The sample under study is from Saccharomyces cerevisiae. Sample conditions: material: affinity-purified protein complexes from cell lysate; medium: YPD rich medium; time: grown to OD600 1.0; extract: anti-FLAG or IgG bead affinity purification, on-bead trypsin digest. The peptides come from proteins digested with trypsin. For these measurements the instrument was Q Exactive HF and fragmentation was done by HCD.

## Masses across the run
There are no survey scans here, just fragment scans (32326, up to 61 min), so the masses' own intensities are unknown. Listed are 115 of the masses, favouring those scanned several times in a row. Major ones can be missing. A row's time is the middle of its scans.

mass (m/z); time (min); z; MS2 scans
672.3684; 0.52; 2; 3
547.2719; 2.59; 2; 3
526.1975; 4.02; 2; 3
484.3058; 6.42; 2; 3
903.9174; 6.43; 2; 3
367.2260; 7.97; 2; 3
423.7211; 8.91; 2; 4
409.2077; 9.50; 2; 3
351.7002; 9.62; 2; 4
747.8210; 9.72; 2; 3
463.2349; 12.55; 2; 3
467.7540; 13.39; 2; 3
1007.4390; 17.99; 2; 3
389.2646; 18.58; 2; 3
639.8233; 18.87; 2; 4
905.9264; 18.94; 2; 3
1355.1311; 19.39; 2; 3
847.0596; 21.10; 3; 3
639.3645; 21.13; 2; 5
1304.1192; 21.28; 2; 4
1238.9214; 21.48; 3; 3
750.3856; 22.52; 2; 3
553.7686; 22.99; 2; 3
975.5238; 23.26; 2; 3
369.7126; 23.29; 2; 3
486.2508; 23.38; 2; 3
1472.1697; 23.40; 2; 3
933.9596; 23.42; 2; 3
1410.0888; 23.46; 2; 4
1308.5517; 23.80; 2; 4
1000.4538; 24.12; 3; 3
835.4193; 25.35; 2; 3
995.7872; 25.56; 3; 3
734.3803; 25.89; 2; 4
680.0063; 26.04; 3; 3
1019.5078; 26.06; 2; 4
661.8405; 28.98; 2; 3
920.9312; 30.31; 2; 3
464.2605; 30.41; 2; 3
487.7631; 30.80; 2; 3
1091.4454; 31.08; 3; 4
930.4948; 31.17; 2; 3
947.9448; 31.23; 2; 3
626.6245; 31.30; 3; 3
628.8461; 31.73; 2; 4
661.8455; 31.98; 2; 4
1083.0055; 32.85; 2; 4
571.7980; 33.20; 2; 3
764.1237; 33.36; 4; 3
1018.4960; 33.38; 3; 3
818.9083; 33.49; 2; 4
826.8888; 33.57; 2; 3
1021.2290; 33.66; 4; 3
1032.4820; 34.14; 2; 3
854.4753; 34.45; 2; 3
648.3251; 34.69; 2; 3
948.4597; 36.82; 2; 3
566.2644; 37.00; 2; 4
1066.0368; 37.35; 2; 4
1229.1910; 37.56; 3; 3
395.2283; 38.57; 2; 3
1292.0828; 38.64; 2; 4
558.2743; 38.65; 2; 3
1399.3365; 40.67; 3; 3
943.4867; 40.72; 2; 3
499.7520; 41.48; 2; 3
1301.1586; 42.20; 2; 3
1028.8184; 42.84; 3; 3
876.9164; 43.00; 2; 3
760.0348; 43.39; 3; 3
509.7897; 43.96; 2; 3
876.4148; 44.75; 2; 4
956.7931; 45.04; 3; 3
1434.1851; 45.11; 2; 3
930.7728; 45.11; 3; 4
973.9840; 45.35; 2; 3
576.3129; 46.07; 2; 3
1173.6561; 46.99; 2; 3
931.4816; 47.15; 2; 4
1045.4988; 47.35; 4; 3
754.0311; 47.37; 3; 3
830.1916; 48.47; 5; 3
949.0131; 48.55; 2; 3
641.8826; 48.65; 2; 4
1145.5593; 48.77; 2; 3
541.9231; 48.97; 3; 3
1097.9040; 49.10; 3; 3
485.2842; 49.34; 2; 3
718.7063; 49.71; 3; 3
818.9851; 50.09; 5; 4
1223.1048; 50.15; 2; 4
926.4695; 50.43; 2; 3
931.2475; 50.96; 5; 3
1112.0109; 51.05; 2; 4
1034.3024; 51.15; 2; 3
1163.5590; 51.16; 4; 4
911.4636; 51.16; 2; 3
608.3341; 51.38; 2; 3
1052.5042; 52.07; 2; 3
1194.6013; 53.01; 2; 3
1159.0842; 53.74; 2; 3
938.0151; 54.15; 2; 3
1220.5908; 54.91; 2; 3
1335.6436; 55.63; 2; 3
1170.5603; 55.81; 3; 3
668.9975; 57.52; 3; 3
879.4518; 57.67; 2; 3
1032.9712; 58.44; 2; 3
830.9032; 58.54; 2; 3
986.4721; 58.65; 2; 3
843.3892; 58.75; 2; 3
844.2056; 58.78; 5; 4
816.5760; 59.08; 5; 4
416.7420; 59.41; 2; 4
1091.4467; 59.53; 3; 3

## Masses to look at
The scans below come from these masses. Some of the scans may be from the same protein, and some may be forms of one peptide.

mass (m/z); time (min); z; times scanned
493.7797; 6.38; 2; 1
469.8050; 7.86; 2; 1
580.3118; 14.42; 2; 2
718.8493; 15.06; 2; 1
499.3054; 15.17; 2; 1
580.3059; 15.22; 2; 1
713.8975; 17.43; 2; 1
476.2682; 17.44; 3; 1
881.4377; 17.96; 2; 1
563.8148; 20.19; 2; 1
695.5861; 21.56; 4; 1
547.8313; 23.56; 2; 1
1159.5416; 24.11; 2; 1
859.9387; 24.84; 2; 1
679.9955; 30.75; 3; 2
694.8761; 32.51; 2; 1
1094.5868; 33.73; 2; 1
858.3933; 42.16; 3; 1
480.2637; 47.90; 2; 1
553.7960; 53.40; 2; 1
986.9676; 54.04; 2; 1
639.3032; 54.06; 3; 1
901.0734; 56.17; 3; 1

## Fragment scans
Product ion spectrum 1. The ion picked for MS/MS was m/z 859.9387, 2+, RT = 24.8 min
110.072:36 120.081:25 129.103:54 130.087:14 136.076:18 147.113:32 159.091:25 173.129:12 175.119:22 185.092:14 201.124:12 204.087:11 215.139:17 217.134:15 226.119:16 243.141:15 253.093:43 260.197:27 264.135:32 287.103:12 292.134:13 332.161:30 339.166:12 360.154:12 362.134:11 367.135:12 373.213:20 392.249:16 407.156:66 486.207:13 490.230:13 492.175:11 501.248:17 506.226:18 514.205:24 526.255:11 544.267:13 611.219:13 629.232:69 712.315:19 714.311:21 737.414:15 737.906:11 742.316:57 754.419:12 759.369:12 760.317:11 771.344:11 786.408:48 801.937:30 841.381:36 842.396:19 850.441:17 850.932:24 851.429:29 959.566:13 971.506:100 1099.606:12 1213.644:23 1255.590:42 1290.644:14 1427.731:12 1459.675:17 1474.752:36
Peptide matches:
1) [+57.0215]-SFDVNKPGAEIEDLK (40%)
Source protein: Eukaryotic translation initiation factor 2 subunit gamma (GCD11, P32481), if the peptide is right
Marked peaks:
110.072 36 ?
120.081 25 F immonium
129.103 54 y1-H2O
130.087 14 y1-NH3
136.076 18 ?
147.113 32 y1
159.091 25 ?
173.129 12 ?
175.119 22 ?
185.092 14 ?
201.124 12 ?
204.087 11 ?
215.139 17 ?
217.134 15 ?
226.119 16 PGA internal
243.141 15 ?
253.093 43 ?
260.197 27 y2
264.135 32 a2
287.103 12 ?
292.134 13 ?
332.161 30 ?
339.166 12 ?
360.154 12 ?
362.134 11 ?
367.135 12 ?
373.213 20 ?
392.249 16 ?
407.156 66 b3
486.207 13 ?
490.230 13 ?
492.175 11 ?
501.248 17 ?
506.226 18 b4
514.205 24 ?
526.255 11 ?
544.267 13 ?
611.219 13 ?
629.232 69 ?
712.315 19 ?
714.311 21 ?
737.414 15 ?
737.906 11 ?
742.316 57 ?
754.419 12 ?
759.369 12 ?
760.317 11 ?
771.344 11 ?
786.408 48 ?
801.937 30 ?
841.381 36 ?
842.396 19 ?
850.441 17 ?
850.932 24 precursor-H2O(2+)
851.429 29 precursor-NH3(2+)
959.566 13 ?
971.506 100 y9
1099.606 12 y10
1213.644 23 y11
1255.590 42 ?
1290.644 14 ?
1427.731 12 y13
1459.675 17 b13
1474.752 36 ?

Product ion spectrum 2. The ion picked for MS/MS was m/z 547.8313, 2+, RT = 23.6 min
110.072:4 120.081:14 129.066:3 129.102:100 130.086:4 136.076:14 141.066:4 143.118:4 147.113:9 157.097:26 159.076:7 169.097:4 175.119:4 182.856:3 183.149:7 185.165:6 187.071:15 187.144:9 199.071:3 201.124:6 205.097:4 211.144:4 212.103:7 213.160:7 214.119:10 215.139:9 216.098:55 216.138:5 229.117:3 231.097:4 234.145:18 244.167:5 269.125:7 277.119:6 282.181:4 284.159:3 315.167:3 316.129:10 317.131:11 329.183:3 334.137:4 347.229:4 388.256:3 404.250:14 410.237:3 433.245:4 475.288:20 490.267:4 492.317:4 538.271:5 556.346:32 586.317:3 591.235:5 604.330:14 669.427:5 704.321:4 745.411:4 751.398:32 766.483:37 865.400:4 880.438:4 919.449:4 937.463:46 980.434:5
Peptide matches:
1) TNIPLPALQK (99%)
Source protein: Leucine--tRNA ligase, cytoplasmic (CDC60, P26637)
Marked peaks:
110.072 4 ?
120.081 14 ?
129.066 3 ?
129.102 100 y1-H2O
130.086 4 y1-NH3
136.076 14 ?
141.066 4 ?
143.118 4 ?
147.113 9 y1
157.097 26 ?
159.076 7 ?
169.097 4 ?
175.119 4 ?
182.856 3 ?
183.149 7 ?
185.165 6 ?
187.071 15 ?
187.144 9 ?
199.071 3 b2-NH3
201.124 6 ?
205.097 4 ?
211.144 4 ?
212.103 7 ?
213.160 7 ?
214.119 10 ?
215.139 9 ?
216.098 55 b2
216.138 5 ?
229.117 3 ?
231.097 4 ?
234.145 18 ?
244.167 5 ?
269.125 7 ?
277.119 6 ?
282.181 4 LPA internal
284.159 3 ?
315.167 3 ?
316.129 10 ?
317.131 11 ?
329.183 3 b3
334.137 4 ?
347.229 4 ?
388.256 3 y3
404.250 14 ?
410.237 3 PALQ internal
433.245 4 ?
475.288 20 ?
490.267 4 ?
492.317 4 PLPAL internal
538.271 5 ?
556.346 32 y5
586.317 3 ?
591.235 5 ?
604.330 14 ?
669.427 5 y6
704.321 4 ?
745.411 4 ?
751.398 32 ?
766.483 37 y7
865.400 4 ?
880.438 4 ?
919.449 4 ?
937.463 46 ?
980.434 5 ?

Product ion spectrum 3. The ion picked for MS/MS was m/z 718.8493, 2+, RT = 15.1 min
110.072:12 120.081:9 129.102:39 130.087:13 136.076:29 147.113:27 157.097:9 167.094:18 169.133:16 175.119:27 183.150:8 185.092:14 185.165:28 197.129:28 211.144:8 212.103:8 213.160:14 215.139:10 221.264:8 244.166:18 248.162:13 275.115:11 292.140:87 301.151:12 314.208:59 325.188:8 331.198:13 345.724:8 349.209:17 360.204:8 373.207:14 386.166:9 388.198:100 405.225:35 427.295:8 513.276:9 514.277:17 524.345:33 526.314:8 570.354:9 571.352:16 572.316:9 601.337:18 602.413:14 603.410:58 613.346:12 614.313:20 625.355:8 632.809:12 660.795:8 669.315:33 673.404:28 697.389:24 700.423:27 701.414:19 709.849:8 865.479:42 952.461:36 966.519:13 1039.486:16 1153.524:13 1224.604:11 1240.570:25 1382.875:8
Peptide matches:
1) VPSNSPDDYITTK (99%)
Source protein: Leucine--tRNA ligase, cytoplasmic (CDC60, P26637)
Marked peaks:
110.072 12 ?
120.081 9 ?
129.102 39 y1-H2O
130.087 13 y1-NH3
136.076 29 Y immonium
147.113 27 y1
157.097 9 ?
167.094 18 ?
169.133 16 a2
175.119 27 ?
183.150 8 ?
185.092 14 ?
185.165 28 ?
197.129 28 b2
211.144 8 ?
212.103 8 ?
213.160 14 ?
215.139 10 ?
221.264 8 ?
244.166 18 ?
248.162 13 y2
275.115 11 ?
292.140 87 ?
301.151 12 ?
314.208 59 ?
325.188 8 ?
331.198 13 y3-H2O
345.724 8 ?
349.209 17 y3
360.204 8 ?
373.207 14 ?
386.166 9 PSNS internal
388.198 100 ?
405.225 35 ?
427.295 8 ?
513.276 9 ?
514.277 17 ?
524.345 33 ?
526.314 8 ?
570.354 9 ?
571.352 16 ?
572.316 9 ?
601.337 18 ?
602.413 14 ?
603.410 58 ?
613.346 12 ?
614.313 20 ?
625.355 8 y5
632.809 12 ?
660.795 8 y12-NH3(2+)
669.315 33 y12(2+)
673.404 28 ?
697.389 24 ?
700.423 27 ?
701.414 19 ?
709.849 8 precursor-H2O(2+)
865.479 42 ?
952.461 36 y8
966.519 13 ?
1039.486 16 y9
1153.524 13 y10
1224.604 11 ?
1240.570 25 y11
1382.875 8 ?

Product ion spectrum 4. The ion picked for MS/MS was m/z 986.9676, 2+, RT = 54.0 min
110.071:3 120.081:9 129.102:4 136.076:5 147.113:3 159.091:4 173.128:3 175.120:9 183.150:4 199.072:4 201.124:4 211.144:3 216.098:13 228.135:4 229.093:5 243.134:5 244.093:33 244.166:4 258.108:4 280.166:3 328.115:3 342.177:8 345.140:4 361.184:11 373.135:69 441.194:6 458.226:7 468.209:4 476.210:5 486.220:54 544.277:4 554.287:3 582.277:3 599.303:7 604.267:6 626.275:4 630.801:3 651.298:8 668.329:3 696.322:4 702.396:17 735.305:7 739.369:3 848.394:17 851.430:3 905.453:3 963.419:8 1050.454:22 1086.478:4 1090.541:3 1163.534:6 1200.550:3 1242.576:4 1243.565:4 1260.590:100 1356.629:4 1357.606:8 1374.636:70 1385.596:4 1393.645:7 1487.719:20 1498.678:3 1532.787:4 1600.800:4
Peptide matches:
1) [+57.0215]-GEELINPISDLMQDADR (40%)
2) GE[+57.0215]ELINPISDLMQDADR (30%)
Source protein: Nicotinamidase (PNC1, P53184), if the peptide is right
Marked peaks for the first candidate:
110.071 3 ?
120.081 9 ?
129.102 4 ?
136.076 5 ?
147.113 3 ?
159.091 4 ?
173.128 3 IS-CO internal
175.120 9 y1
183.150 4 PI-CO internal
199.072 4 ?
201.124 4 IS internal
211.144 3 PI internal
216.098 13 a2
228.135 4 IN internal
229.093 5 ?
243.134 5 EL internal
244.093 33 b2
244.166 4 ?
258.108 4 ?
280.166 3 ?
328.115 3 ?
342.177 8 ?
345.140 4 a3
361.184 11 y3
373.135 69 b3
441.194 6 ?
458.226 7 a4
468.209 4 b4-H2O
476.210 5 y4
486.220 54 b4
544.277 4 ?
554.287 3 ?
582.277 3 y10(2+)
599.303 7 b5
604.267 6 y5
626.275 4 ?
630.801 3 y11(2+)
651.298 8 ?
668.329 3 ?
696.322 4 b6-NH3
702.396 17 ?
735.305 7 y6
739.369 3 ?
848.394 17 y7
851.430 3 ?
905.453 3 ?
963.419 8 y8
1050.454 22 y9
1086.478 4 ?
1090.541 3 ?
1163.534 6 y10
1200.550 3 ?
1242.576 4 y11-H2O
1243.565 4 y11-NH3
1260.590 100 y11
1356.629 4 y12-H2O
1357.606 8 y12-NH3
1374.636 70 y12
1385.596 4 ?
1393.645 7 ?
1487.719 20 y13
1498.678 3 ?
1532.787 4 ?
1600.800 4 y14

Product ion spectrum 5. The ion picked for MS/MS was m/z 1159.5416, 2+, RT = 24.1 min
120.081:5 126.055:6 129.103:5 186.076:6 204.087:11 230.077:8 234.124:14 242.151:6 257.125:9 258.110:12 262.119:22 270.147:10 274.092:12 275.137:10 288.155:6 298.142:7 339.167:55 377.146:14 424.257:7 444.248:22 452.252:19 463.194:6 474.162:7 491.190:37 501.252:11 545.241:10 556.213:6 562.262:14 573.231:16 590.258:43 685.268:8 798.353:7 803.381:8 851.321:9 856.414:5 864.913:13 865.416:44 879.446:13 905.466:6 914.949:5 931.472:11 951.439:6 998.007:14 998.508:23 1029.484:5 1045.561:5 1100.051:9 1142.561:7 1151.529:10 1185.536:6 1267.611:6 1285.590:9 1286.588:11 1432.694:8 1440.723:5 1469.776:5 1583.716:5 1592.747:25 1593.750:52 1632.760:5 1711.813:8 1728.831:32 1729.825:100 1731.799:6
Peptide matches:
1) NFDNVPAEEEEIKEETPAEK (90%)
Source protein: Leucine--tRNA ligase, cytoplasmic (CDC60, P26637)
Marked peaks:
120.081 5 F immonium
126.055 6 ?
129.103 5 y1-H2O
186.076 6 ?
204.087 11 ?
230.077 8 ?
234.124 14 a2
242.151 6 ?
257.125 9 ?
258.110 12 ?
262.119 22 b2
270.147 10 TPA internal
274.092 12 ?
275.137 10 ?
288.155 6 ?
298.142 7 PAE internal
339.167 55 ?
377.146 14 b3
424.257 7 ?
444.248 22 y4
452.252 19 ?
463.194 6 a4
474.162 7 b4-NH3
491.190 37 b4
501.252 11 ?
545.241 10 ?
556.213 6 ?
562.262 14 a5
573.231 16 b5-NH3
590.258 43 b5
685.268 8 PAEEEE internal
798.353 7 ?
803.381 8 y7
851.321 9 ?
856.414 5 ?
864.913 13 y15(2+)
865.416 44 ?
879.446 13 ?
905.466 6 ?
914.949 5 ?
931.472 11 y8
951.439 6 ?
998.007 14 ?
998.508 23 ?
1029.484 5 ?
1045.561 5 ?
1100.051 9 ?
1142.561 7 ?
1151.529 10 ?
1185.536 6 ?
1267.611 6 ?
1285.590 9 ?
1286.588 11 ?
1432.694 8 ?
1440.723 5 ?
1469.776 5 ?
1583.716 5 ?
1592.747 25 ?
1593.750 52 ?
1632.760 5 ?
1711.813 8 ?
1728.831 32 y15
1729.825 100 ?
1731.799 6 ?

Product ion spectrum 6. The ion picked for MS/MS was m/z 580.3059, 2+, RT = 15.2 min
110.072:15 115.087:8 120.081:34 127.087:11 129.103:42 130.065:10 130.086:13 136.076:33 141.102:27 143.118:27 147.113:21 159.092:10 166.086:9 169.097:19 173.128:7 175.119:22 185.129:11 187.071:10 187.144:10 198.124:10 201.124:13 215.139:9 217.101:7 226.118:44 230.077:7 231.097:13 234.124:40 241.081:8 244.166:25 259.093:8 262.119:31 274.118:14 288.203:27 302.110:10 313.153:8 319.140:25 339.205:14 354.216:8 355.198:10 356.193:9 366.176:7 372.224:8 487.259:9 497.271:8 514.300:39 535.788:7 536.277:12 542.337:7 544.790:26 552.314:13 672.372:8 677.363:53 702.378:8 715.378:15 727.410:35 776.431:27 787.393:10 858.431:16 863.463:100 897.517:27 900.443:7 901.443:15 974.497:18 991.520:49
Peptide matches:
1) APQSVYPELR (90%)
Source protein: Leucine--tRNA ligase, cytoplasmic (CDC60, P26637)
Marked peaks:
110.072 15 ?
115.087 8 ?
120.081 34 ?
127.087 11 ?
129.103 42 ?
130.065 10 ?
130.086 13 ?
136.076 33 Y immonium
141.102 27 a2
143.118 27 ?
147.113 21 ?
159.092 10 ?
166.086 9 ?
169.097 19 b2
173.128 7 ?
175.119 22 y1
185.129 11 ?
187.071 10 ?
187.144 10 ?
198.124 10 PQ-CO internal
201.124 13 ?
215.139 9 ?
217.101 7 ?
226.118 44 PQ internal
230.077 7 ?
231.097 13 ?
234.124 40 ?
241.081 8 ?
244.166 25 ?
259.093 8 ?
262.119 31 ?
274.118 14 ?
288.203 27 y2
302.110 10 ?
313.153 8 PQS internal
319.140 25 ?
339.205 14 ?
354.216 8 ?
355.198 10 ?
356.193 9 ?
366.176 7 b4-H2O
372.224 8 ?
487.259 9 y8-H2O(2+)
497.271 8 y4-NH3
514.300 39 y4
535.788 7 y9-H2O(2+)
536.277 12 y9-NH3(2+)
542.337 7 ?
544.790 26 y9(2+)
552.314 13 ?
672.372 8 ?
677.363 53 y5
702.378 8 ?
715.378 15 ?
727.410 35 ?
776.431 27 y6
787.393 10 ?
858.431 16 ?
863.463 100 y7
897.517 27 ?
900.443 7 ?
901.443 15 ?
974.497 18 y8-NH3
991.520 49 y8

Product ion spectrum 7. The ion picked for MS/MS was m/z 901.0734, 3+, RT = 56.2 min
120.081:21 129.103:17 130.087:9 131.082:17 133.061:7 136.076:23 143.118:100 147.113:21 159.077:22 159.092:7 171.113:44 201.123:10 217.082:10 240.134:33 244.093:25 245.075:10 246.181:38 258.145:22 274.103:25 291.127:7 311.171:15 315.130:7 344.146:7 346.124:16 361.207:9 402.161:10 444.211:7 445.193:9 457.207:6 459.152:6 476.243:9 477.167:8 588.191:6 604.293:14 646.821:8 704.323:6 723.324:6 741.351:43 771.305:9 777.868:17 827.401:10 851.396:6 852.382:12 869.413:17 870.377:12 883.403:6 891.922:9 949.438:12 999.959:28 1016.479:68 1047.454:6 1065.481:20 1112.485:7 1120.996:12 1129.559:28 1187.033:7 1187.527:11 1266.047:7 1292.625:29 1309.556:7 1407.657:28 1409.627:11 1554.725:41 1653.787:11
Peptide matches:
1) GISADQMTDEVFDYIFQHQDDVK (99%)
Source protein: Leucine--tRNA ligase, cytoplasmic (CDC60, P26637)
Marked peaks:
120.081 21 F immonium
129.103 17 y1-H2O
130.087 9 y1-NH3
131.082 17 SA-CO internal
133.061 7 ?
136.076 23 Y immonium
143.118 100 a2
147.113 21 y1
159.077 22 SA internal
159.092 7 ?
171.113 44 b2
201.123 10 IS internal
217.082 10 TD internal
240.134 33 b3-H2O
244.093 25 DQ internal
245.075 10 DE internal
246.181 38 y2
258.145 22 b3
274.103 25 SAD internal
291.127 7 ?
311.171 15 b4-H2O
315.130 7 ADQ internal
344.146 7 DEV internal
346.124 16 TDE internal
361.207 9 y3
402.161 10 SADQ internal
444.211 7 b5
445.193 9 TDEV internal
457.207 6 ?
459.152 6 ?
476.243 9 y4
477.167 8 MTDE internal
588.191 6 ?
604.293 14 y5
646.821 8 y10(2+)
704.323 6 y11(2+)
723.324 6 ?
741.351 43 y6
771.305 9 ?
777.868 17 y12(2+)
827.401 10 y13(2+)
851.396 6 y7-H2O
852.382 12 y7-NH3
869.413 17 y7
870.377 12 ?
883.403 6 y14-NH3(2+)
891.922 9 y14(2+)
949.438 12 y15(2+)
999.959 28 y16(2+)
1016.479 68 y8
1047.454 6 ?
1065.481 20 y17(2+)
1112.485 7 ?
1120.996 12 y18-NH3(2+)
1129.559 28 y9
1187.033 7 y19(2+)
1187.527 11 y19(2+) iso1
1266.047 7 y21(2+)
1292.625 29 y10
1309.556 7 ?
1407.657 28 y11
1409.627 11 ?
1554.725 41 y12
1653.787 11 y13

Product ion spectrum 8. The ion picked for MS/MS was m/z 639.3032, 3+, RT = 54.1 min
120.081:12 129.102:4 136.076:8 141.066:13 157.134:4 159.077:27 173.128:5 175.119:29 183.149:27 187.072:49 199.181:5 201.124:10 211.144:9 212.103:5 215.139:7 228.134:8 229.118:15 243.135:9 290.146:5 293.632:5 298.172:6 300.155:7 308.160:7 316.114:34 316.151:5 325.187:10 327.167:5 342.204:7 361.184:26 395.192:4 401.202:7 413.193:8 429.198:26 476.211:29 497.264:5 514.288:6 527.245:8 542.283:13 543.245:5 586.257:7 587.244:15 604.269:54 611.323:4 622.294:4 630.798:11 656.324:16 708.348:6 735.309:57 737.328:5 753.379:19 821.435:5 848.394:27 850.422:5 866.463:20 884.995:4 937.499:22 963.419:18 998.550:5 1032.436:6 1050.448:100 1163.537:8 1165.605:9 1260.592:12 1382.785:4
Peptide matches:
1) GEELINPISDLMQDADR (90%)
Source protein: Nicotinamidase (PNC1, P53184)
Marked peaks:
120.081 12 ?
129.102 4 ?
136.076 8 ?
141.066 13 ?
157.134 4 ?
159.077 27 a2
173.128 5 IS-CO internal
175.119 29 y1
183.149 27 PI-CO internal
187.072 49 b2
199.181 5 ?
201.124 10 IS internal
211.144 9 PI internal
212.103 5 NP internal
215.139 7 EL-CO internal
228.134 8 IN internal
229.118 15 DL internal
243.135 9 EL internal
290.146 5 y2
293.632 5 y5-H2O(2+)
298.172 6 ?
300.155 7 ?
308.160 7 ?
316.114 34 b3
316.151 5 ISD internal
325.187 10 INP internal
327.167 5 ?
342.204 7 ?
361.184 26 y3
395.192 4 ?
401.202 7 a4
413.193 8 ?
429.198 26 b4
476.211 29 y4
497.264 5 ?
514.288 6 a5
527.245 8 ?
542.283 13 b5
543.245 5 ?
586.257 7 y5-H2O
587.244 15 y5-NH3
604.269 54 y5
611.323 4 ?
622.294 4 ?
630.798 11 y11(2+)
656.324 16 b6
708.348 6 ?
735.309 57 y6
737.328 5 ?
753.379 19 b7
821.435 5 ?
848.394 27 y7
850.422 5 ?
866.463 20 b8
884.995 4 ?
937.499 22 ?
963.419 18 y8
998.550 5 ?
1032.436 6 y9-H2O
1050.448 100 y9
1163.537 8 y10
1165.605 9 ?
1260.592 12 y11
1382.785 4 ?

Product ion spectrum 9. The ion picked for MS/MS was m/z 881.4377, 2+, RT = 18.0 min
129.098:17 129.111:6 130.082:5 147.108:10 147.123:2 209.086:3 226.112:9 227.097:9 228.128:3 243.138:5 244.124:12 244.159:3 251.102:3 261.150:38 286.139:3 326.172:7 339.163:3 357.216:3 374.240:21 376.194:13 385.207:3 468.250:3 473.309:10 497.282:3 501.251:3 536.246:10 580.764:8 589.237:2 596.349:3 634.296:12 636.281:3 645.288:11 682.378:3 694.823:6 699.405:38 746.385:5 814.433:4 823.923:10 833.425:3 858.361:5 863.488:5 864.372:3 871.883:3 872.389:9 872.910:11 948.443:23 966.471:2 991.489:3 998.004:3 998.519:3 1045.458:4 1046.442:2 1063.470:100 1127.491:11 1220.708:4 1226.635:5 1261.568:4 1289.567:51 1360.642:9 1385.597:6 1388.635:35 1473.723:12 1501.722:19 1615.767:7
Peptide matches:
1) DYTRPISDDPEVINK (99%)
Source protein: Nicotinamidase (PNC1, P53184)
Marked peaks:
129.098 17 ?
129.111 6 ?
130.082 5 ?
147.108 10 ?
147.123 2 ?
209.086 3 ?
226.112 9 ?
227.097 9 ?
228.128 3 ?
243.138 5 ?
244.124 12 ?
244.159 3 ?
251.102 3 a2
261.150 38 ?
286.139 3 ?
326.172 7 PEV internal
339.163 3 ?
357.216 3 y3-NH3
374.240 21 y3
376.194 13 ?
385.207 3 ?
468.250 3 ?
473.309 10 y4
497.282 3 ?
501.251 3 ?
536.246 10 b4
580.764 8 b10(2+)
589.237 2 ?
596.349 3 ?
634.296 12 ?
636.281 3 b11-H2O(2+)
645.288 11 b11(2+)
682.378 3 y6-NH3
694.823 6 b12(2+)
699.405 38 y6
746.385 5 b6
814.433 4 y7
823.923 10 y14(2+)
833.425 3 b7
858.361 5 ?
863.488 5 ?
864.372 3 ?
871.883 3 ?
872.389 9 ?
872.910 11 ?
948.443 23 b8
966.471 2 ?
991.489 3 ?
998.004 3 ?
998.519 3 ?
1045.458 4 b9-H2O
1046.442 2 b9-NH3
1063.470 100 b9
1127.491 11 ?
1220.708 4 ?
1226.635 5 y11
1261.568 4 a11
1289.567 51 b11
1360.642 9 a12
1385.597 6 ?
1388.635 35 b12
1473.723 12 a13
1501.722 19 b13
1615.767 7 b14

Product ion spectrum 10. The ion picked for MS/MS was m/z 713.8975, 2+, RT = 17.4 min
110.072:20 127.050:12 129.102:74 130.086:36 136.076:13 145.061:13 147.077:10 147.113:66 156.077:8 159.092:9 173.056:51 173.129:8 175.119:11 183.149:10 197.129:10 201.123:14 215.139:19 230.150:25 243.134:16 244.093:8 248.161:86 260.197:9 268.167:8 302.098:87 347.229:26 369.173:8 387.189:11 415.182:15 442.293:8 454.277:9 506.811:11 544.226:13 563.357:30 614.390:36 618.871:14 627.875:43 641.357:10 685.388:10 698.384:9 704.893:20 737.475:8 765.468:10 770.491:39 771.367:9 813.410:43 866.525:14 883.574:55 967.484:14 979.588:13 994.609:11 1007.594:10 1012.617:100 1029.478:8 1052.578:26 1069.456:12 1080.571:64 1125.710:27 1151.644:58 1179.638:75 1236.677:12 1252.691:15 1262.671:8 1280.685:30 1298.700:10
Peptide matches:
1) GDEIEIRPGIVTK (99%)
Source protein: Eukaryotic translation initiation factor 2 subunit gamma (GCD11, P32481)
Marked peaks:
110.072 20 ?
127.050 12 ?
129.102 74 y1-H2O
130.086 36 y1-NH3
136.076 13 ?
145.061 13 a2
147.077 10 ?
147.113 66 y1
156.077 8 ?
159.092 9 ?
173.056 51 b2
173.129 8 VT-CO internal
175.119 11 ?
183.149 10 ?
197.129 10 ?
201.123 14 VT internal
215.139 19 EI-CO internal
230.150 25 y2-H2O
243.134 16 EI internal
244.093 8 ?
248.161 86 y2
260.197 9 ?
268.167 8 PGI internal
302.098 87 b3
347.229 26 y3
369.173 8 ?
387.189 11 a4
415.182 15 b4
442.293 8 y8(2+)
454.277 9 ?
506.811 11 y9(2+)
544.226 13 b5
563.357 30 y10(2+)
614.390 36 y6
618.871 14 y11-H2O(2+)
627.875 43 y11(2+)
641.357 10 ?
685.388 10 y12(2+)
698.384 9 ?
704.893 20 precursor-H2O(2+)
737.475 8 ?
765.468 10 ?
770.491 39 y7
771.367 9 ?
813.410 43 b7
866.525 14 ?
883.574 55 y8
967.484 14 b9
979.588 13 ?
994.609 11 y9-H2O
1007.594 10 ?
1012.617 100 y9
1029.478 8 ?
1052.578 26 a10
1069.456 12 ?
1080.571 64 b10
1125.710 27 y10
1151.644 58 a11
1179.638 75 b11
1236.677 12 ?
1252.691 15 a12
1262.671 8 b12-H2O
1280.685 30 b12
1298.700 10 ?

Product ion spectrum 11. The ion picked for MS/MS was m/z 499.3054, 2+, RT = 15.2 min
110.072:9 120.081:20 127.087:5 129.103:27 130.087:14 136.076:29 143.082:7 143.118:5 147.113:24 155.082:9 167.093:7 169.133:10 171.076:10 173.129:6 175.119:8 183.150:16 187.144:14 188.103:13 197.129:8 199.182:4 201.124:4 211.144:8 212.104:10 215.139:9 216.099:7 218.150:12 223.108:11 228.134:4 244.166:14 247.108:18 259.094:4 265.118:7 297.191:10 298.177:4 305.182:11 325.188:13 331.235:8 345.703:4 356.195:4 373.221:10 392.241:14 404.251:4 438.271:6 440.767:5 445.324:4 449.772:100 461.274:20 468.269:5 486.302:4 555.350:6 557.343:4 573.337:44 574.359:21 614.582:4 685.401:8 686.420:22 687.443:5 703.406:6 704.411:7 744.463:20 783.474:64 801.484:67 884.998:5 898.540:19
Peptide matches:
1) VPGGLIGVGTK (99%)
Source protein: Eukaryotic translation initiation factor 2 subunit gamma (GCD11, P32481)
Marked peaks:
110.072 9 ?
120.081 20 ?
127.087 5 PG-CO internal
129.103 27 y1-H2O
130.087 14 y1-NH3
136.076 29 ?
143.082 7 ?
143.118 5 ?
147.113 24 y1
155.082 9 PG internal
167.093 7 ?
169.133 10 a2
171.076 10 ?
173.129 6 ?
175.119 8 ?
183.150 16 ?
187.144 14 ?
188.103 13 ?
197.129 8 b2
199.182 4 ?
201.124 4 ?
211.144 8 ?
212.104 10 PGG internal
215.139 9 ?
216.099 7 ?
218.150 12 ?
223.108 11 ?
228.134 4 GGL internal
244.166 14 ?
247.108 18 ?
259.094 4 ?
265.118 7 ?
297.191 10 ?
298.177 4 ?
305.182 11 y3
325.188 13 PGGL internal
331.235 8 ?
345.703 4 ?
356.195 4 ?
373.221 10 ?
392.241 14 y9-H2O(2+)
404.251 4 y4
438.271 6 PGGLI internal
440.767 5 y10-H2O(2+)
445.324 4 ?
449.772 100 y10(2+)
461.274 20 y5
468.269 5 ?
486.302 4 ?
555.350 6 ?
557.343 4 ?
573.337 44 ?
574.359 21 y6
614.582 4 ?
685.401 8 ?
686.420 22 ?
687.443 5 y7
703.406 6 ?
704.411 7 ?
744.463 20 y8
783.474 64 y9-H2O
801.484 67 y9
884.998 5 ?
898.540 19 y10

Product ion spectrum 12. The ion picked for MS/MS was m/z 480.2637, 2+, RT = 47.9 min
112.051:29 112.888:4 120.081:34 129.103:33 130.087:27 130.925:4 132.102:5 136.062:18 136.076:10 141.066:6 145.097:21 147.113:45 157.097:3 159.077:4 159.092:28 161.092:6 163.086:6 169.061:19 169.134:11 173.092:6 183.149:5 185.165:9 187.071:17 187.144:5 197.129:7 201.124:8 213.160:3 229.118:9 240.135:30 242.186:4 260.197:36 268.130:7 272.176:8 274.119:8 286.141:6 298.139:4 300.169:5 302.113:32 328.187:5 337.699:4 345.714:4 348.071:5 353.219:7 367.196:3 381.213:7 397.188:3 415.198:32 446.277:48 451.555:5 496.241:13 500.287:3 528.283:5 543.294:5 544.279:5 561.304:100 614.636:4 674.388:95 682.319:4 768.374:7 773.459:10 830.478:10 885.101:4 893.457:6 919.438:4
Peptide matches:
1) EGVLDWLK (99%)
Source protein: Leucine--tRNA ligase, cytoplasmic (CDC60, P26637)
Marked peaks:
112.051 29 ?
112.888 4 ?
120.081 34 ?
129.103 33 y1-H2O
130.087 27 y1-NH3
130.925 4 ?
132.102 5 ?
136.062 18 ?
136.076 10 ?
141.066 6 ?
145.097 21 ?
147.113 45 y1
157.097 3 GV internal
159.077 4 a2
159.092 28 W immonium
161.092 6 ?
163.086 6 ?
169.061 19 b2-H2O
169.134 11 ?
173.092 6 ?
183.149 5 ?
185.165 9 VL-CO internal
187.071 17 b2
187.144 5 ?
197.129 7 ?
201.124 8 LD-CO internal
213.160 3 VL internal
229.118 9 LD internal
240.135 30 ?
242.186 4 y2-H2O
260.197 36 y2
268.130 7 b3-H2O
272.176 8 WL-CO internal
274.119 8 DW-CO internal
286.141 6 b3
298.139 4 ?
300.169 5 WL internal
302.113 32 DW internal
328.187 5 VLD internal
337.699 4 y5(2+)
345.714 4 ?
348.071 5 ?
353.219 7 ?
367.196 3 ?
381.213 7 b4-H2O
397.188 3 ?
415.198 32 LDW internal
446.277 48 y3
451.555 5 ?
496.241 13 b5-H2O
500.287 3 ?
528.283 5 LDWL internal
543.294 5 y4-H2O
544.279 5 y4-NH3
561.304 100 y4
614.636 4 ?
674.388 95 y5
682.319 4 b6-H2O
768.374 7 ?
773.459 10 y6
830.478 10 y7
885.101 4 ?
893.457 6 ?
919.438 4 ?

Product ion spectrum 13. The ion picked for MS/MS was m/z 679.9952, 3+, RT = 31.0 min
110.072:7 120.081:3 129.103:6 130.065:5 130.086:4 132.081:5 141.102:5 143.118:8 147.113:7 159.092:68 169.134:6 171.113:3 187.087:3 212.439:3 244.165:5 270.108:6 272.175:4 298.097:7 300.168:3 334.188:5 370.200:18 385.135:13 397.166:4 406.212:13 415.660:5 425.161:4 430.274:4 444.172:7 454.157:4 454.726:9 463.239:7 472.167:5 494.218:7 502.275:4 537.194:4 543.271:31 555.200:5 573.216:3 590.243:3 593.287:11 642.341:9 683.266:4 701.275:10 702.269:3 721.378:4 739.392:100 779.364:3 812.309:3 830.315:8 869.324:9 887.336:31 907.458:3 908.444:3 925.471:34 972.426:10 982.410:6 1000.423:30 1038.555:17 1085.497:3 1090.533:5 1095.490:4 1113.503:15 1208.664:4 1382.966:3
Peptide matches:
1) PGDDSTQEGILWPVHC[+57.0215]VK (99%)
Source protein: Nicotinamidase (PNC1, P53184)
Marked peaks:
110.072 7 H immonium
120.081 3 ?
129.103 6 y1-H2O
130.065 5 ?
130.086 4 y1-NH3
132.081 5 ?
141.102 5 ?
143.118 8 GI-CO internal
147.113 7 y1
159.092 68 W immonium
169.134 6 ?
171.113 3 GI internal
187.087 3 ?
212.439 3 ?
244.165 5 ?
270.108 6 b3
272.175 4 ?
298.097 7 HC[+57.0215] internal
300.168 3 ?
334.188 5 PVH internal
370.200 18 y6(2+)
385.135 13 b4
397.166 4 VHC[+57.0215] internal
406.212 13 y3
415.660 5 ?
425.161 4 ?
430.274 4 ?
444.172 7 a5
454.157 4 b5-H2O
454.726 9 y7-NH3(2+)
463.239 7 y7(2+)
472.167 5 b5
494.218 7 PVHC[+57.0215] internal
502.275 4 ?
537.194 4 ?
543.271 31 y4
555.200 5 b6-H2O
573.216 3 b6
590.243 3 ?
593.287 11 PVHC[+57.0215]V internal
642.341 9 y5
683.266 4 b7-H2O
701.275 10 b7
702.269 3 ?
721.378 4 ?
739.392 100 y6
779.364 3 ?
812.309 3 b8-H2O
830.315 8 b8
869.324 9 b9-H2O
887.336 31 b9
907.458 3 ?
908.444 3 y7-NH3
925.471 34 y7
972.426 10 a10
982.410 6 b10-H2O
1000.423 30 b10
1038.555 17 y8
1085.497 3 ?
1090.533 5 ?
1095.490 4 b11-H2O
1113.503 15 b11
1208.664 4 y10
1382.966 3 ?

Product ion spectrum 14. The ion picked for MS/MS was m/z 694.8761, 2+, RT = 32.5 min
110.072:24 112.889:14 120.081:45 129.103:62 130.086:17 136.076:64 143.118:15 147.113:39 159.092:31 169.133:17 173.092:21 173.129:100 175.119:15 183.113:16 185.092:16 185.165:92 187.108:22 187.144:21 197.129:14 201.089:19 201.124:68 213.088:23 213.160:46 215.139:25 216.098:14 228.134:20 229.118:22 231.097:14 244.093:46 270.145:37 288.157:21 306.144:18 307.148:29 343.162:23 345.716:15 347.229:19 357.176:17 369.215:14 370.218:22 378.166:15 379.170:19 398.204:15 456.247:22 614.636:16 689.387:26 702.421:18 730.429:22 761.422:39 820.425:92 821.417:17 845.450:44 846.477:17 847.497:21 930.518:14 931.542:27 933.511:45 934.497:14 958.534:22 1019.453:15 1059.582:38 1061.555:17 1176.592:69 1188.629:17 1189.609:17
Peptide matches:
1) LVDQIMDQVVTK (99%)
Source protein: Nicotinamidase (PNC1, P53184)
Marked peaks:
110.072 24 ?
112.889 14 ?
120.081 45 ?
129.103 62 y1-H2O
130.086 17 y1-NH3
136.076 64 ?
143.118 15 ?
147.113 39 y1
159.092 31 ?
169.133 17 ?
173.092 21 ?
173.129 100 ?
175.119 15 ?
183.113 16 ?
185.092 16 ?
185.165 92 a2
187.108 22 ?
187.144 21 ?
197.129 14 ?
201.089 19 ?
201.124 68 ?
213.088 23 ?
213.160 46 b2
215.139 25 ?
216.098 14 ?
228.134 20 ?
229.118 22 ?
231.097 14 ?
244.093 46 ?
270.145 37 ?
288.157 21 ?
306.144 18 ?
307.148 29 ?
343.162 23 VDQ internal
345.716 15 ?
347.229 19 y3
357.176 17 DQI internal
369.215 14 ?
370.218 22 ?
378.166 15 ?
379.170 19 ?
398.204 15 ?
456.247 22 b4
614.636 16 ?
689.387 26 y6
702.421 18 ?
730.429 22 ?
761.422 39 ?
820.425 92 y7
821.417 17 ?
845.450 44 ?
846.477 17 ?
847.497 21 ?
930.518 14 ?
931.542 27 ?
933.511 45 y8
934.497 14 ?
958.534 22 ?
1019.453 15 ?
1059.582 38 ?
1061.555 17 y9
1176.592 69 y10
1188.629 17 ?
1189.609 17 ?

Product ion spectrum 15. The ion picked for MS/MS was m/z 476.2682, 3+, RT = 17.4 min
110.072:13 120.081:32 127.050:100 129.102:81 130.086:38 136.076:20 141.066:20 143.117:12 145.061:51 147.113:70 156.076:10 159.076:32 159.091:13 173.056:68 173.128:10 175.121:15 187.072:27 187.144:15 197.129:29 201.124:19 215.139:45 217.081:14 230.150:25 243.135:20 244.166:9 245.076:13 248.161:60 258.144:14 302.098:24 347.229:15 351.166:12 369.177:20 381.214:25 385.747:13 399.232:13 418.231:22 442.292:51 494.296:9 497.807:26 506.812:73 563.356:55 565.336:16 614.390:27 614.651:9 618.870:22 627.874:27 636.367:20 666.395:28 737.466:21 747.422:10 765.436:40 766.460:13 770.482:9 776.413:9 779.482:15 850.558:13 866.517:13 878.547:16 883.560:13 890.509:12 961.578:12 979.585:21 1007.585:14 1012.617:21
The same neutral mass as scan 10, in a different charge state and at about the same time. The peaks in common include that scan's y3, y6, y7, y8(2+), y9, y9(2+), y10(2+) and y11(2+).
Peptide matches:
1) GDEIEIRPGIVTK (99%)
Source protein: Eukaryotic translation initiation factor 2 subunit gamma (GCD11, P32481)
Marked peaks:
110.072 13 ?
120.081 32 ?
127.050 100 ?
129.102 81 y1-H2O
130.086 38 y1-NH3
136.076 20 ?
141.066 20 ?
143.117 12 ?
145.061 51 a2
147.113 70 y1
156.076 10 ?
159.076 32 ?
159.091 13 ?
173.056 68 b2
173.128 10 VT-CO internal
175.121 15 ?
187.072 27 ?
187.144 15 ?
197.129 29 ?
201.124 19 VT internal
215.139 45 EI-CO internal
217.081 14 DE-CO internal
230.150 25 y2-H2O
243.135 20 EI internal
244.166 9 ?
245.076 13 DE internal
248.161 60 y2
258.144 14 ?
302.098 24 b3
347.229 15 y3
351.166 12 ?
369.177 20 ?
381.214 25 ?
385.747 13 y7(2+)
399.232 13 ?
418.231 22 ?
442.292 51 y8(2+)
494.296 9 ?
497.807 26 y9-H2O(2+)
506.812 73 y9(2+)
563.356 55 y10(2+)
565.336 16 ?
614.390 27 y6
614.651 9 ?
618.870 22 y11-H2O(2+)
627.874 27 y11(2+)
636.367 20 ?
666.395 28 ?
737.466 21 ?
747.422 10 ?
765.436 40 ?
766.460 13 ?
770.482 9 y7
776.413 9 ?
779.482 15 ?
850.558 13 ?
866.517 13 ?
878.547 16 ?
883.560 13 ?
890.509 12 ?
961.578 12 ?
979.585 21 ?
1007.585 14 ?
1012.617 21 y9

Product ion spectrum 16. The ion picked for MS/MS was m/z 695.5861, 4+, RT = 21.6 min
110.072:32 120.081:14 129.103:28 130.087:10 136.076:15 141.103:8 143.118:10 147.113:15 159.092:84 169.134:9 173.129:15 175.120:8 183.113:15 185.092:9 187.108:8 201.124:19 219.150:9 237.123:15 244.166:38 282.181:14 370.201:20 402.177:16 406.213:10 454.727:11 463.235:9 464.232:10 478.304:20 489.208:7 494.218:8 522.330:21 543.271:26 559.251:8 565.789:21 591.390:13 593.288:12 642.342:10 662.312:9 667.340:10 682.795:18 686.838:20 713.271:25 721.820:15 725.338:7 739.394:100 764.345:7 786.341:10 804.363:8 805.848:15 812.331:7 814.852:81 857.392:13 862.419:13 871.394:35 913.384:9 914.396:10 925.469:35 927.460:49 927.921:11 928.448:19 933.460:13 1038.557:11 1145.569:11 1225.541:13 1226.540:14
Relative to scan 13, this peptide measures about 741.35 Da heavier. Recurring here: that scan's y3, y4, y5, y6, y6(2+), y7, y7(2+) and y8.
Peptide matches:
1) TYHSPRPGDDSTQEGILWPVHC[+57.0215]VK (99%)
Source protein: Nicotinamidase (PNC1, P53184)
Marked peaks:
110.072 32 H immonium
120.081 14 ?
129.103 28 y1-H2O
130.087 10 y1-NH3
136.076 15 Y immonium
141.103 8 ?
143.118 10 ?
147.113 15 y1
159.092 84 W immonium
169.134 9 ?
173.129 15 ?
175.120 8 ?
183.113 15 ?
185.092 9 SP internal
187.108 8 ?
201.124 19 ?
219.150 9 ?
237.123 15 a2
244.166 38 ?
282.181 14 ?
370.201 20 y6(2+)
402.177 16 b3
406.213 10 y3
454.727 11 y7-NH3(2+)
463.235 9 y7(2+)
464.232 10 ?
478.304 20 ?
489.208 7 b4
494.218 8 PVHC[+57.0215] internal
522.330 21 ?
543.271 26 y4
559.251 8 ?
565.789 21 ?
591.390 13 ?
593.288 12 PVHC[+57.0215]V internal
642.342 10 y5
662.312 9 ?
667.340 10 ?
682.795 18 ?
686.838 20 ?
713.271 25 ?
721.820 15 b13(2+)
725.338 7 b6-NH3
739.394 100 y6
764.345 7 ?
786.341 10 b14(2+)
804.363 8 ?
805.848 15 b15-H2O(2+)
812.331 7 ?
814.852 81 b15(2+)
857.392 13 ?
862.419 13 ?
871.394 35 b16(2+)
913.384 9 ?
914.396 10 ?
925.469 35 y7
927.460 49 ?
927.921 11 ?
928.448 19 ?
933.460 13 ?
1038.557 11 y8
1145.569 11 ?
1225.541 13 ?
1226.540 14 ?

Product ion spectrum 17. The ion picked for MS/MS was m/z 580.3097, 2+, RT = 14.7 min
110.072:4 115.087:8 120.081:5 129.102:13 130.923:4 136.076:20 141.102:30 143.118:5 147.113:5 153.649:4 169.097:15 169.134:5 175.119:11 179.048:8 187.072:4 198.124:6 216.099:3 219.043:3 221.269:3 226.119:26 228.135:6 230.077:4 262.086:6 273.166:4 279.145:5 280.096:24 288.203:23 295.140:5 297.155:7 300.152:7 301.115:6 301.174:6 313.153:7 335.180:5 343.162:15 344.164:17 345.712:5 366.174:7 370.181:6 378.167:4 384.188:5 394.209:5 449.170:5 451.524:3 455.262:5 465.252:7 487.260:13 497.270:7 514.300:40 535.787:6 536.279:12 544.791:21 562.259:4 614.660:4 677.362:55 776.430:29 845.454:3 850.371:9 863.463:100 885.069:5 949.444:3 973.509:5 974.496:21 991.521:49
The same precursor as scan 6. The peaks in common include scan 6's y1, y2, y4, y5, y6, y7, y8 and y9(2+).
Peptide matches:
1) APQSVYPELR (99%)
Source protein: Leucine--tRNA ligase, cytoplasmic (CDC60, P26637)
Marked peaks:
110.072 4 ?
115.087 8 ?
120.081 5 ?
129.102 13 ?
130.923 4 ?
136.076 20 Y immonium
141.102 30 a2
143.118 5 ?
147.113 5 ?
153.649 4 ?
169.097 15 b2
169.134 5 ?
175.119 11 y1
179.048 8 ?
187.072 4 ?
198.124 6 PQ-CO internal
216.099 3 QS internal
219.043 3 ?
221.269 3 ?
226.119 26 PQ internal
228.135 6 ?
230.077 4 ?
262.086 6 ?
273.166 4 ?
279.145 5 b3-H2O
280.096 24 ?
288.203 23 y2
295.140 5 PQS-H2O internal
297.155 7 b3
300.152 7 ?
301.115 6 ?
301.174 6 ?
313.153 7 PQS internal
335.180 5 ?
343.162 15 ?
344.164 17 ?
345.712 5 ?
366.174 7 b4-H2O
370.181 6 ?
378.167 4 ?
384.188 5 b4
394.209 5 ?
449.170 5 ?
451.524 3 ?
455.262 5 ?
465.252 7 ?
487.260 13 y8-H2O(2+)
497.270 7 y4-NH3
514.300 40 y4
535.787 6 y9-H2O(2+)
536.279 12 y9-NH3(2+)
544.791 21 y9(2+)
562.259 4 ?
614.660 4 ?
677.362 55 y5
776.430 29 y6
845.454 3 y7-H2O
850.371 9 ?
863.463 100 y7
885.069 5 ?
949.444 3 ?
973.509 5 y8-H2O
974.496 21 y8-NH3
991.521 49 y8

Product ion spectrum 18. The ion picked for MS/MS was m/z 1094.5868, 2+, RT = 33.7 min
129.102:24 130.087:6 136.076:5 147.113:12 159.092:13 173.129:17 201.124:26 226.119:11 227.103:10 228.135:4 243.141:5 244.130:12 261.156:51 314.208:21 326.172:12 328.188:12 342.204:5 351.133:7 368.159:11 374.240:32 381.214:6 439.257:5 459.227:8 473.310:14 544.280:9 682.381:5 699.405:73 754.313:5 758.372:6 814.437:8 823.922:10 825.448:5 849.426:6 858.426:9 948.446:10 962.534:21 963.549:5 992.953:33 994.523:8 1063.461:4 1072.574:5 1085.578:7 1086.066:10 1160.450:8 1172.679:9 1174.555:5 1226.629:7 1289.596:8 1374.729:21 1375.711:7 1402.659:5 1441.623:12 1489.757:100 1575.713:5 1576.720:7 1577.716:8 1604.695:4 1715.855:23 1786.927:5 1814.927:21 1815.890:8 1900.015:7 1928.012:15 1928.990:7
Relative to scan 9, this peptide measures about 426.30 Da heavier. Recurring here: scan 9's y3, y4, y6, y7, y11 and y14(2+). Shifted by that mass: that scan's b4 to 962.534 (b8 here), b6 to 1172.679 (b10 here), b8 to 1374.729 (b12 here), b9 to 1489.757 (b13 here), b11 to 1715.855 (b15 here).
Peptide matches:
1) TVLLDYTRPISDDPEVINK (90%)
Source protein: Nicotinamidase (PNC1, P53184)
Marked peaks:
129.102 24 y1-H2O
130.087 6 y1-NH3
136.076 5 Y immonium
147.113 12 y1
159.092 13 ?
173.129 17 a2
201.124 26 b2
226.119 11 ?
227.103 10 PE internal
228.135 4 IN internal
243.141 5 ?
244.130 12 y2-NH3
261.156 51 y2
314.208 21 b3
326.172 12 PEV internal
328.188 12 ?
342.204 5 LLD internal
351.133 7 ?
368.159 11 ?
374.240 32 y3
381.214 6 ?
439.257 5 PEVI internal
459.227 8 ?
473.310 14 y4
544.280 9 ?
682.381 5 y6-NH3
699.405 73 y6
754.313 5 ?
758.372 6 ?
814.437 8 y7
823.922 10 y14(2+)
825.448 5 ?
849.426 6 b15-H2O(2+)
858.426 9 b15(2+)
948.446 10 ?
962.534 21 b8
963.549 5 ?
992.953 33 ?
994.523 8 y17(2+)
1063.461 4 ?
1072.574 5 ?
1085.578 7 precursor-H2O(2+)
1086.066 10 precursor-NH3(2+)
1160.450 8 ?
1172.679 9 b10
1174.555 5 ?
1226.629 7 y11
1289.596 8 ?
1374.729 21 b12
1375.711 7 ?
1402.659 5 ?
1441.623 12 ?
1489.757 100 b13
1575.713 5 ?
1576.720 7 ?
1577.716 8 ?
1604.695 4 ?
1715.855 23 b15
1786.927 5 a16
1814.927 21 b16
1815.890 8 ?
1900.015 7 a17
1928.012 15 b17
1928.990 7 ?

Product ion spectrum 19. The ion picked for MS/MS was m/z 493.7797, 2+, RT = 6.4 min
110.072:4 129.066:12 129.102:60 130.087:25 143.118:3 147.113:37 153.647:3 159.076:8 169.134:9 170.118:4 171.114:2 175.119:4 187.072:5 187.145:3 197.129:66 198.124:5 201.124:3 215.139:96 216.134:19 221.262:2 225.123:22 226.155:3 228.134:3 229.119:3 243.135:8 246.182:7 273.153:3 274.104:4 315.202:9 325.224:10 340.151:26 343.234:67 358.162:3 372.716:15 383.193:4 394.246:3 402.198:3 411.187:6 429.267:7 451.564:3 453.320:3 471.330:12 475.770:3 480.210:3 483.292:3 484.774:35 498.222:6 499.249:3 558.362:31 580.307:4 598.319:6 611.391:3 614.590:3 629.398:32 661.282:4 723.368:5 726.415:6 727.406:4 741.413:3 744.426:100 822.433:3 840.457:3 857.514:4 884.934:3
Peptide matches:
1) EIDASKPVK (99%)
Source protein: Leucine--tRNA ligase, cytoplasmic (CDC60, P26637)
Marked peaks:
110.072 4 ?
129.066 12 ?
129.102 60 y1-H2O
130.087 25 y1-NH3
143.118 3 ?
147.113 37 y1
153.647 3 ?
159.076 8 AS internal
169.134 9 PV-CO internal
170.118 4 ?
171.114 2 ?
175.119 4 ?
187.072 5 DA internal
187.145 3 ?
197.129 66 PV internal
198.124 5 SK-H2O internal
201.124 3 ID-CO internal
215.139 96 a2
216.134 19 SK internal
221.262 2 ?
225.123 22 b2-H2O
226.155 3 KP internal
228.134 3 ?
229.119 3 ID internal
243.135 8 b2
246.182 7 y2
273.153 3 ?
274.104 4 DAS internal
315.202 9 y6(2+)
325.224 10 y3-H2O
340.151 26 b3-H2O
343.234 67 y3
358.162 3 b3
372.716 15 y7(2+)
383.193 4 ?
394.246 3 ?
402.198 3 DASK internal
411.187 6 b4-H2O
429.267 7 ?
451.564 3 ?
453.320 3 y4-H2O
471.330 12 y4
475.770 3 ?
480.210 3 ?
483.292 3 ?
484.774 35 precursor-H2O(2+)
498.222 6 b5-H2O
499.249 3 ?
558.362 31 y5
580.307 4 ?
598.319 6 ?
611.391 3 y6-H2O
614.590 3 ?
629.398 32 y6
661.282 4 ?
723.368 5 b7-H2O
726.415 6 y7-H2O
727.406 4 y7-NH3
741.413 3 ?
744.426 100 y7
822.433 3 b8-H2O
840.457 3 ?
857.514 4 y8
884.934 3 ?

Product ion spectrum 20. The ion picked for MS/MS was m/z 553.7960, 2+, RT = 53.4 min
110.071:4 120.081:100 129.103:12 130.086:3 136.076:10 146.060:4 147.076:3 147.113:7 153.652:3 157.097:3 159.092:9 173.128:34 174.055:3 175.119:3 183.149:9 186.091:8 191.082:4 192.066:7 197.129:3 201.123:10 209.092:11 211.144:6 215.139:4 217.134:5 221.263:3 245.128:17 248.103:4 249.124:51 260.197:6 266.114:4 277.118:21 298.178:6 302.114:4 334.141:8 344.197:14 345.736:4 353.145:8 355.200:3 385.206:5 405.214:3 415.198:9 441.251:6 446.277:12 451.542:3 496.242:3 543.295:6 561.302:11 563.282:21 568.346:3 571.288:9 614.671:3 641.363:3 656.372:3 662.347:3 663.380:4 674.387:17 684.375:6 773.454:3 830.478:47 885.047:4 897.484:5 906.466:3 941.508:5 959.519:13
Against scan 12, this peptide measures about 147.06 Da heavier. The peaks in common include that scan's y1, y2, y3, y4, y5, y6 and y7. Moved by the same mass: scan 12's b2 to 334.141 (b3 here).
Peptide matches:
1) FEGVLDWLK (99%)
Source protein: Leucine--tRNA ligase, cytoplasmic (CDC60, P26637)
Marked peaks:
110.071 4 ?
120.081 100 F immonium
129.103 12 y1-H2O
130.086 3 y1-NH3
136.076 10 ?
146.060 4 ?
147.076 3 ?
147.113 7 y1
153.652 3 ?
157.097 3 GV internal
159.092 9 W immonium
173.128 34 ?
174.055 3 ?
175.119 3 ?
183.149 9 ?
186.091 8 ?
191.082 4 ?
192.066 7 ?
197.129 3 ?
201.123 10 ?
209.092 11 ?
211.144 6 ?
215.139 4 ?
217.134 5 ?
221.263 3 ?
245.128 17 ?
248.103 4 ?
249.124 51 a2
260.197 6 y2
266.114 4 ?
277.118 21 b2
298.178 6 ?
302.114 4 DW internal
334.141 8 b3
344.197 14 ?
345.736 4 ?
353.145 8 ?
355.200 3 ?
385.206 5 GVLD internal
405.214 3 ?
415.198 9 b4-H2O
441.251 6 ?
446.277 12 y3
451.542 3 ?
496.242 3 ?
543.295 6 y4-H2O
561.302 11 y4
563.282 21 ?
568.346 3 ?
571.288 9 ?
614.671 3 ?
641.363 3 ?
656.372 3 y5-H2O
662.347 3 ?
663.380 4 ?
674.387 17 y5
684.375 6 ?
773.454 3 y6
830.478 47 y7
885.047 4 ?
897.484 5 ?
906.466 3 ?
941.508 5 y8-H2O
959.519 13 y8

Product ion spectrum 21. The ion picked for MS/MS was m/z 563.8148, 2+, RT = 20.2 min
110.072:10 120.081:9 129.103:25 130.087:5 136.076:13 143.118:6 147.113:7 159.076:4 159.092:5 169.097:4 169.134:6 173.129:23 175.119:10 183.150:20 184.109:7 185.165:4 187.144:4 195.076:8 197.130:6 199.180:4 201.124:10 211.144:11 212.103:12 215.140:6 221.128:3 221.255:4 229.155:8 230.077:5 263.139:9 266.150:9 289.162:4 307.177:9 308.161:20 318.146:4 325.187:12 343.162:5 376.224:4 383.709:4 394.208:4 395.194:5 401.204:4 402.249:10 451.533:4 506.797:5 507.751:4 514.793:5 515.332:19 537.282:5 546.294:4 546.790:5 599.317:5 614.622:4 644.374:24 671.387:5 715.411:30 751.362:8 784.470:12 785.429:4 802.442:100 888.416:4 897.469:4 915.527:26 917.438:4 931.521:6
Peptide matches:
1) NPLSAEIINR (99%)
Source protein: Eukaryotic translation initiation factor 2 subunit gamma (GCD11, P32481)
Marked peaks:
110.072 10 ?
120.081 9 ?
129.103 25 ?
130.087 5 ?
136.076 13 ?
143.118 6 ?
147.113 7 ?
159.076 4 SA internal
159.092 5 ?
169.097 4 ?
169.134 6 ?
173.129 23 LS-CO internal
175.119 10 y1
183.150 20 PL-CO internal
184.109 7 a2
185.165 4 ?
187.144 4 ?
195.076 8 b2-NH3
197.130 6 ?
199.180 4 ?
201.124 10 LS internal
211.144 11 PL internal
212.103 12 b2
215.140 6 ?
221.128 3 ?
221.255 4 ?
229.155 8 ?
230.077 5 ?
263.139 9 ?
266.150 9 ?
289.162 4 y2
307.177 9 b3-H2O
308.161 20 b3-NH3
318.146 4 ?
325.187 12 b3
343.162 5 ?
376.224 4 ?
383.709 4 ?
394.208 4 b4-H2O
395.194 5 b4-NH3
401.204 4 LSAE internal
402.249 10 y3
451.533 4 ?
506.797 5 y9(2+)
507.751 4 ?
514.793 5 ?
515.332 19 y4
537.282 5 ?
546.294 4 ?
546.790 5 ?
599.317 5 ?
614.622 4 ?
644.374 24 y5
671.387 5 ?
715.411 30 y6
751.362 8 ?
784.470 12 ?
785.429 4 ?
802.442 100 y7
888.416 4 ?
897.469 4 ?
915.527 26 y8
917.438 4 ?
931.521 6 ?

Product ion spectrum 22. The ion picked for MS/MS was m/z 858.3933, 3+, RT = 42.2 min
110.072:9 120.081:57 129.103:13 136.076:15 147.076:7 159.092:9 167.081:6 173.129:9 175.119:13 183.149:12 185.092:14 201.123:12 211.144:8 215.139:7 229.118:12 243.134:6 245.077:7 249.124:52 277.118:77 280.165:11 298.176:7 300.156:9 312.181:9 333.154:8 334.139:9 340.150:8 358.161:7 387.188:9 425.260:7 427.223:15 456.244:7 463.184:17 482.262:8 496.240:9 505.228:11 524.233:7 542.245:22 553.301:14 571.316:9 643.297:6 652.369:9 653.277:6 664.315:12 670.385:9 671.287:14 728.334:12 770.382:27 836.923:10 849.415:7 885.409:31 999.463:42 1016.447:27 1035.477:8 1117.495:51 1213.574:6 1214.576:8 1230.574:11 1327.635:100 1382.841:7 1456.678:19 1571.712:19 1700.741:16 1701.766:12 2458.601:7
Peptide matches:
1) FEIDAPSIEDEPITMDSEELHR (99%)
Source protein: Leucine--tRNA ligase, cytoplasmic (CDC60, P26637)
Marked peaks:
110.072 9 H immonium
120.081 57 F immonium
129.103 13 ?
136.076 15 ?
147.076 7 ?
159.092 9 ?
167.081 6 PS-H2O internal
173.129 9 SI-CO internal
175.119 13 y1
183.149 12 PI-CO internal
185.092 14 PS internal
201.123 12 SI internal
211.144 8 PI internal
215.139 7 IT internal
229.118 12 ID internal
243.134 6 EI internal
245.077 7 ED internal
249.124 52 a2
277.118 77 b2
280.165 11 PSI-H2O internal
298.176 7 PSI internal
300.156 9 IDA internal
312.181 9 y2
333.154 8 ?
334.139 9 ?
340.150 8 EID-H2O internal
358.161 7 EID internal
387.188 9 ?
425.260 7 y3
427.223 15 ?
456.244 7 ?
463.184 17 ?
482.262 8 ?
496.240 9 ?
505.228 11 b4
524.233 7 ?
542.245 22 PSIED internal
553.301 14 ?
571.316 9 ?
643.297 6 ?
652.369 9 ?
653.277 6 ?
664.315 12 y11(2+)
670.385 9 ?
671.287 14 PSIEDE internal
728.334 12 ?
770.382 27 y6
836.923 10 ?
849.415 7 ?
885.409 31 y7
999.463 42 y17(2+)
1016.447 27 y8
1035.477 8 ?
1117.495 51 b10
1213.574 6 y21(2+)
1214.576 8 ?
1230.574 11 y10
1327.635 100 y11
1382.841 7 ?
1456.678 19 b13
1571.712 19 y13
1700.741 16 y14
1701.766 12 ?
2458.601 7 ?

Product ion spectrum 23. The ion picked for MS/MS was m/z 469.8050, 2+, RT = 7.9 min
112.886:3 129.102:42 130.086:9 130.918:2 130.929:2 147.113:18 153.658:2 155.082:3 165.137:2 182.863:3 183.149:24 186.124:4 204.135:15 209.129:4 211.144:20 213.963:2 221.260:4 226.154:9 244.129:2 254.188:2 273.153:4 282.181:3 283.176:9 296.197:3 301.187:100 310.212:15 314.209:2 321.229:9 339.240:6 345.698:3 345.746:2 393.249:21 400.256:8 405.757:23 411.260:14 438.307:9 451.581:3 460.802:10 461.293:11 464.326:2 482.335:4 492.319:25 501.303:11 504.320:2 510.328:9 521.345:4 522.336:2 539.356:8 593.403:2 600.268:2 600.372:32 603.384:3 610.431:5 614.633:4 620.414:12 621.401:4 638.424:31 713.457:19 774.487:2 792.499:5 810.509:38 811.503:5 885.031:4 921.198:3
Peptide matches:
1) KPIVTVPGK (99%)
Source protein: Leucine--tRNA ligase, cytoplasmic (CDC60, P26637)
Marked peaks:
112.886 3 ?
129.102 42 y1-H2O
130.086 9 y1-NH3
130.918 2 ?
130.929 2 ?
147.113 18 y1
153.658 2 ?
155.082 3 PG internal
165.137 2 ?
182.863 3 ?
183.149 24 ?
186.124 4 y2-H2O
204.135 15 y2
209.129 4 b2-NH3
211.144 20 b4-NH3(2+)
213.963 2 ?
221.260 4 ?
226.154 9 b2
244.129 2 ?
254.188 2 ?
273.153 4 ?
282.181 3 ?
283.176 9 y3-H2O
296.197 3 IVT-H2O internal
301.187 100 y3
310.212 15 PIV internal
314.209 2 IVT internal
321.229 9 b3-H2O
339.240 6 b3
345.698 3 ?
345.746 2 ?
393.249 21 ?
400.256 8 y4
405.757 23 y8(2+)
411.260 14 PIVT internal
438.307 9 b4
451.581 3 ?
460.802 10 precursor-H2O(2+)
461.293 11 precursor-NH3(2+)
464.326 2 ?
482.335 4 ?
492.319 25 ?
501.303 11 y5
504.320 2 ?
510.328 9 PIVTV internal
521.345 4 b5-H2O
522.336 2 ?
539.356 8 b5
593.403 2 ?
600.268 2 ?
600.372 32 y6
603.384 3 ?
610.431 5 a6
614.633 4 ?
620.414 12 b6-H2O
621.401 4 b6-NH3
638.424 31 b6
713.457 19 y7
774.487 2 b8-H2O
792.499 5 b8
810.509 38 y8
811.503 5 ?
885.031 4 ?
921.198 3 ?

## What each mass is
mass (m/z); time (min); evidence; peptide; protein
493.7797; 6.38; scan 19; EIDASKPVK; CDC60
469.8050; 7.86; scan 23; KPIVTVPGK; CDC60
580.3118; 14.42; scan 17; APQSVYPELR; CDC60
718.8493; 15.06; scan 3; VPSNSPDDYITTK; CDC60
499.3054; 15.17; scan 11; VPGGLIGVGTK; GCD11
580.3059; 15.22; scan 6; APQSVYPELR; CDC60
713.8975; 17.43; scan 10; GDEIEIRPGIVTK; GCD11
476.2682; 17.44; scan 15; GDEIEIRPGIVTK; GCD11
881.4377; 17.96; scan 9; DYTRPISDDPEVINK; PNC1
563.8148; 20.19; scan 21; NPLSAEIINR; GCD11
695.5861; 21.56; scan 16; TYHSPRPGDDSTQEGILWPVHC[+57.0215]VK; PNC1
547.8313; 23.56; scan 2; TNIPLPALQK; CDC60
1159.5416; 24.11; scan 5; NFDNVPAEEEEIKEETPAEK; CDC60
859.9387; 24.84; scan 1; [+57.0215]-SFDVNKPGAEIEDLK (only a guess); GCD11, if the peptide is right
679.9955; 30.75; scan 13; PGDDSTQEGILWPVHC[+57.0215]VK; PNC1
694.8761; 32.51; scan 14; LVDQIMDQVVTK; PNC1
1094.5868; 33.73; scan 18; TVLLDYTRPISDDPEVINK; PNC1
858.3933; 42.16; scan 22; FEIDAPSIEDEPITMDSEELHR; CDC60
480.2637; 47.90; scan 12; EGVLDWLK; CDC60
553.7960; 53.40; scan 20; FEGVLDWLK; CDC60
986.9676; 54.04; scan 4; [+57.0215]-GEELINPISDLMQDADR (only a guess); PNC1, if the peptide is right
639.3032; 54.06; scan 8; GEELINPISDLMQDADR; PNC1
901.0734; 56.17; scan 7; GISADQMTDEVFDYIFQHQDDVK; CDC60

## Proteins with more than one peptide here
- Scans 2, 3, 5, 6, 7, 12, 17, 19, 20, 22 and 23: 10 peptides of Leucine--tRNA ligase, cytoplasmic (CDC60, P26637). These scans cover residues 33-54, 127-146, 367-375, 384-393, 412-424, 577-585, 639-661, 663-672 and 939-947 of its 1090 residues.
- Scans 8, 9, 13, 14, 16 and 18: 6 peptides of Nicotinamidase (PNC1, P53184). These scans cover residues 25-41, 74-97, 104-115 and 183-201 of its 216 residues. Scan 4 may belong here too.
- Scans 10, 11, 15 and 21: 3 peptides of Eukaryotic translation initiation factor 2 subunit gamma (GCD11, P32481). These scans cover residues 88-97, 350-362 and 391-401 of its 527 residues. Scan 1 may belong here too.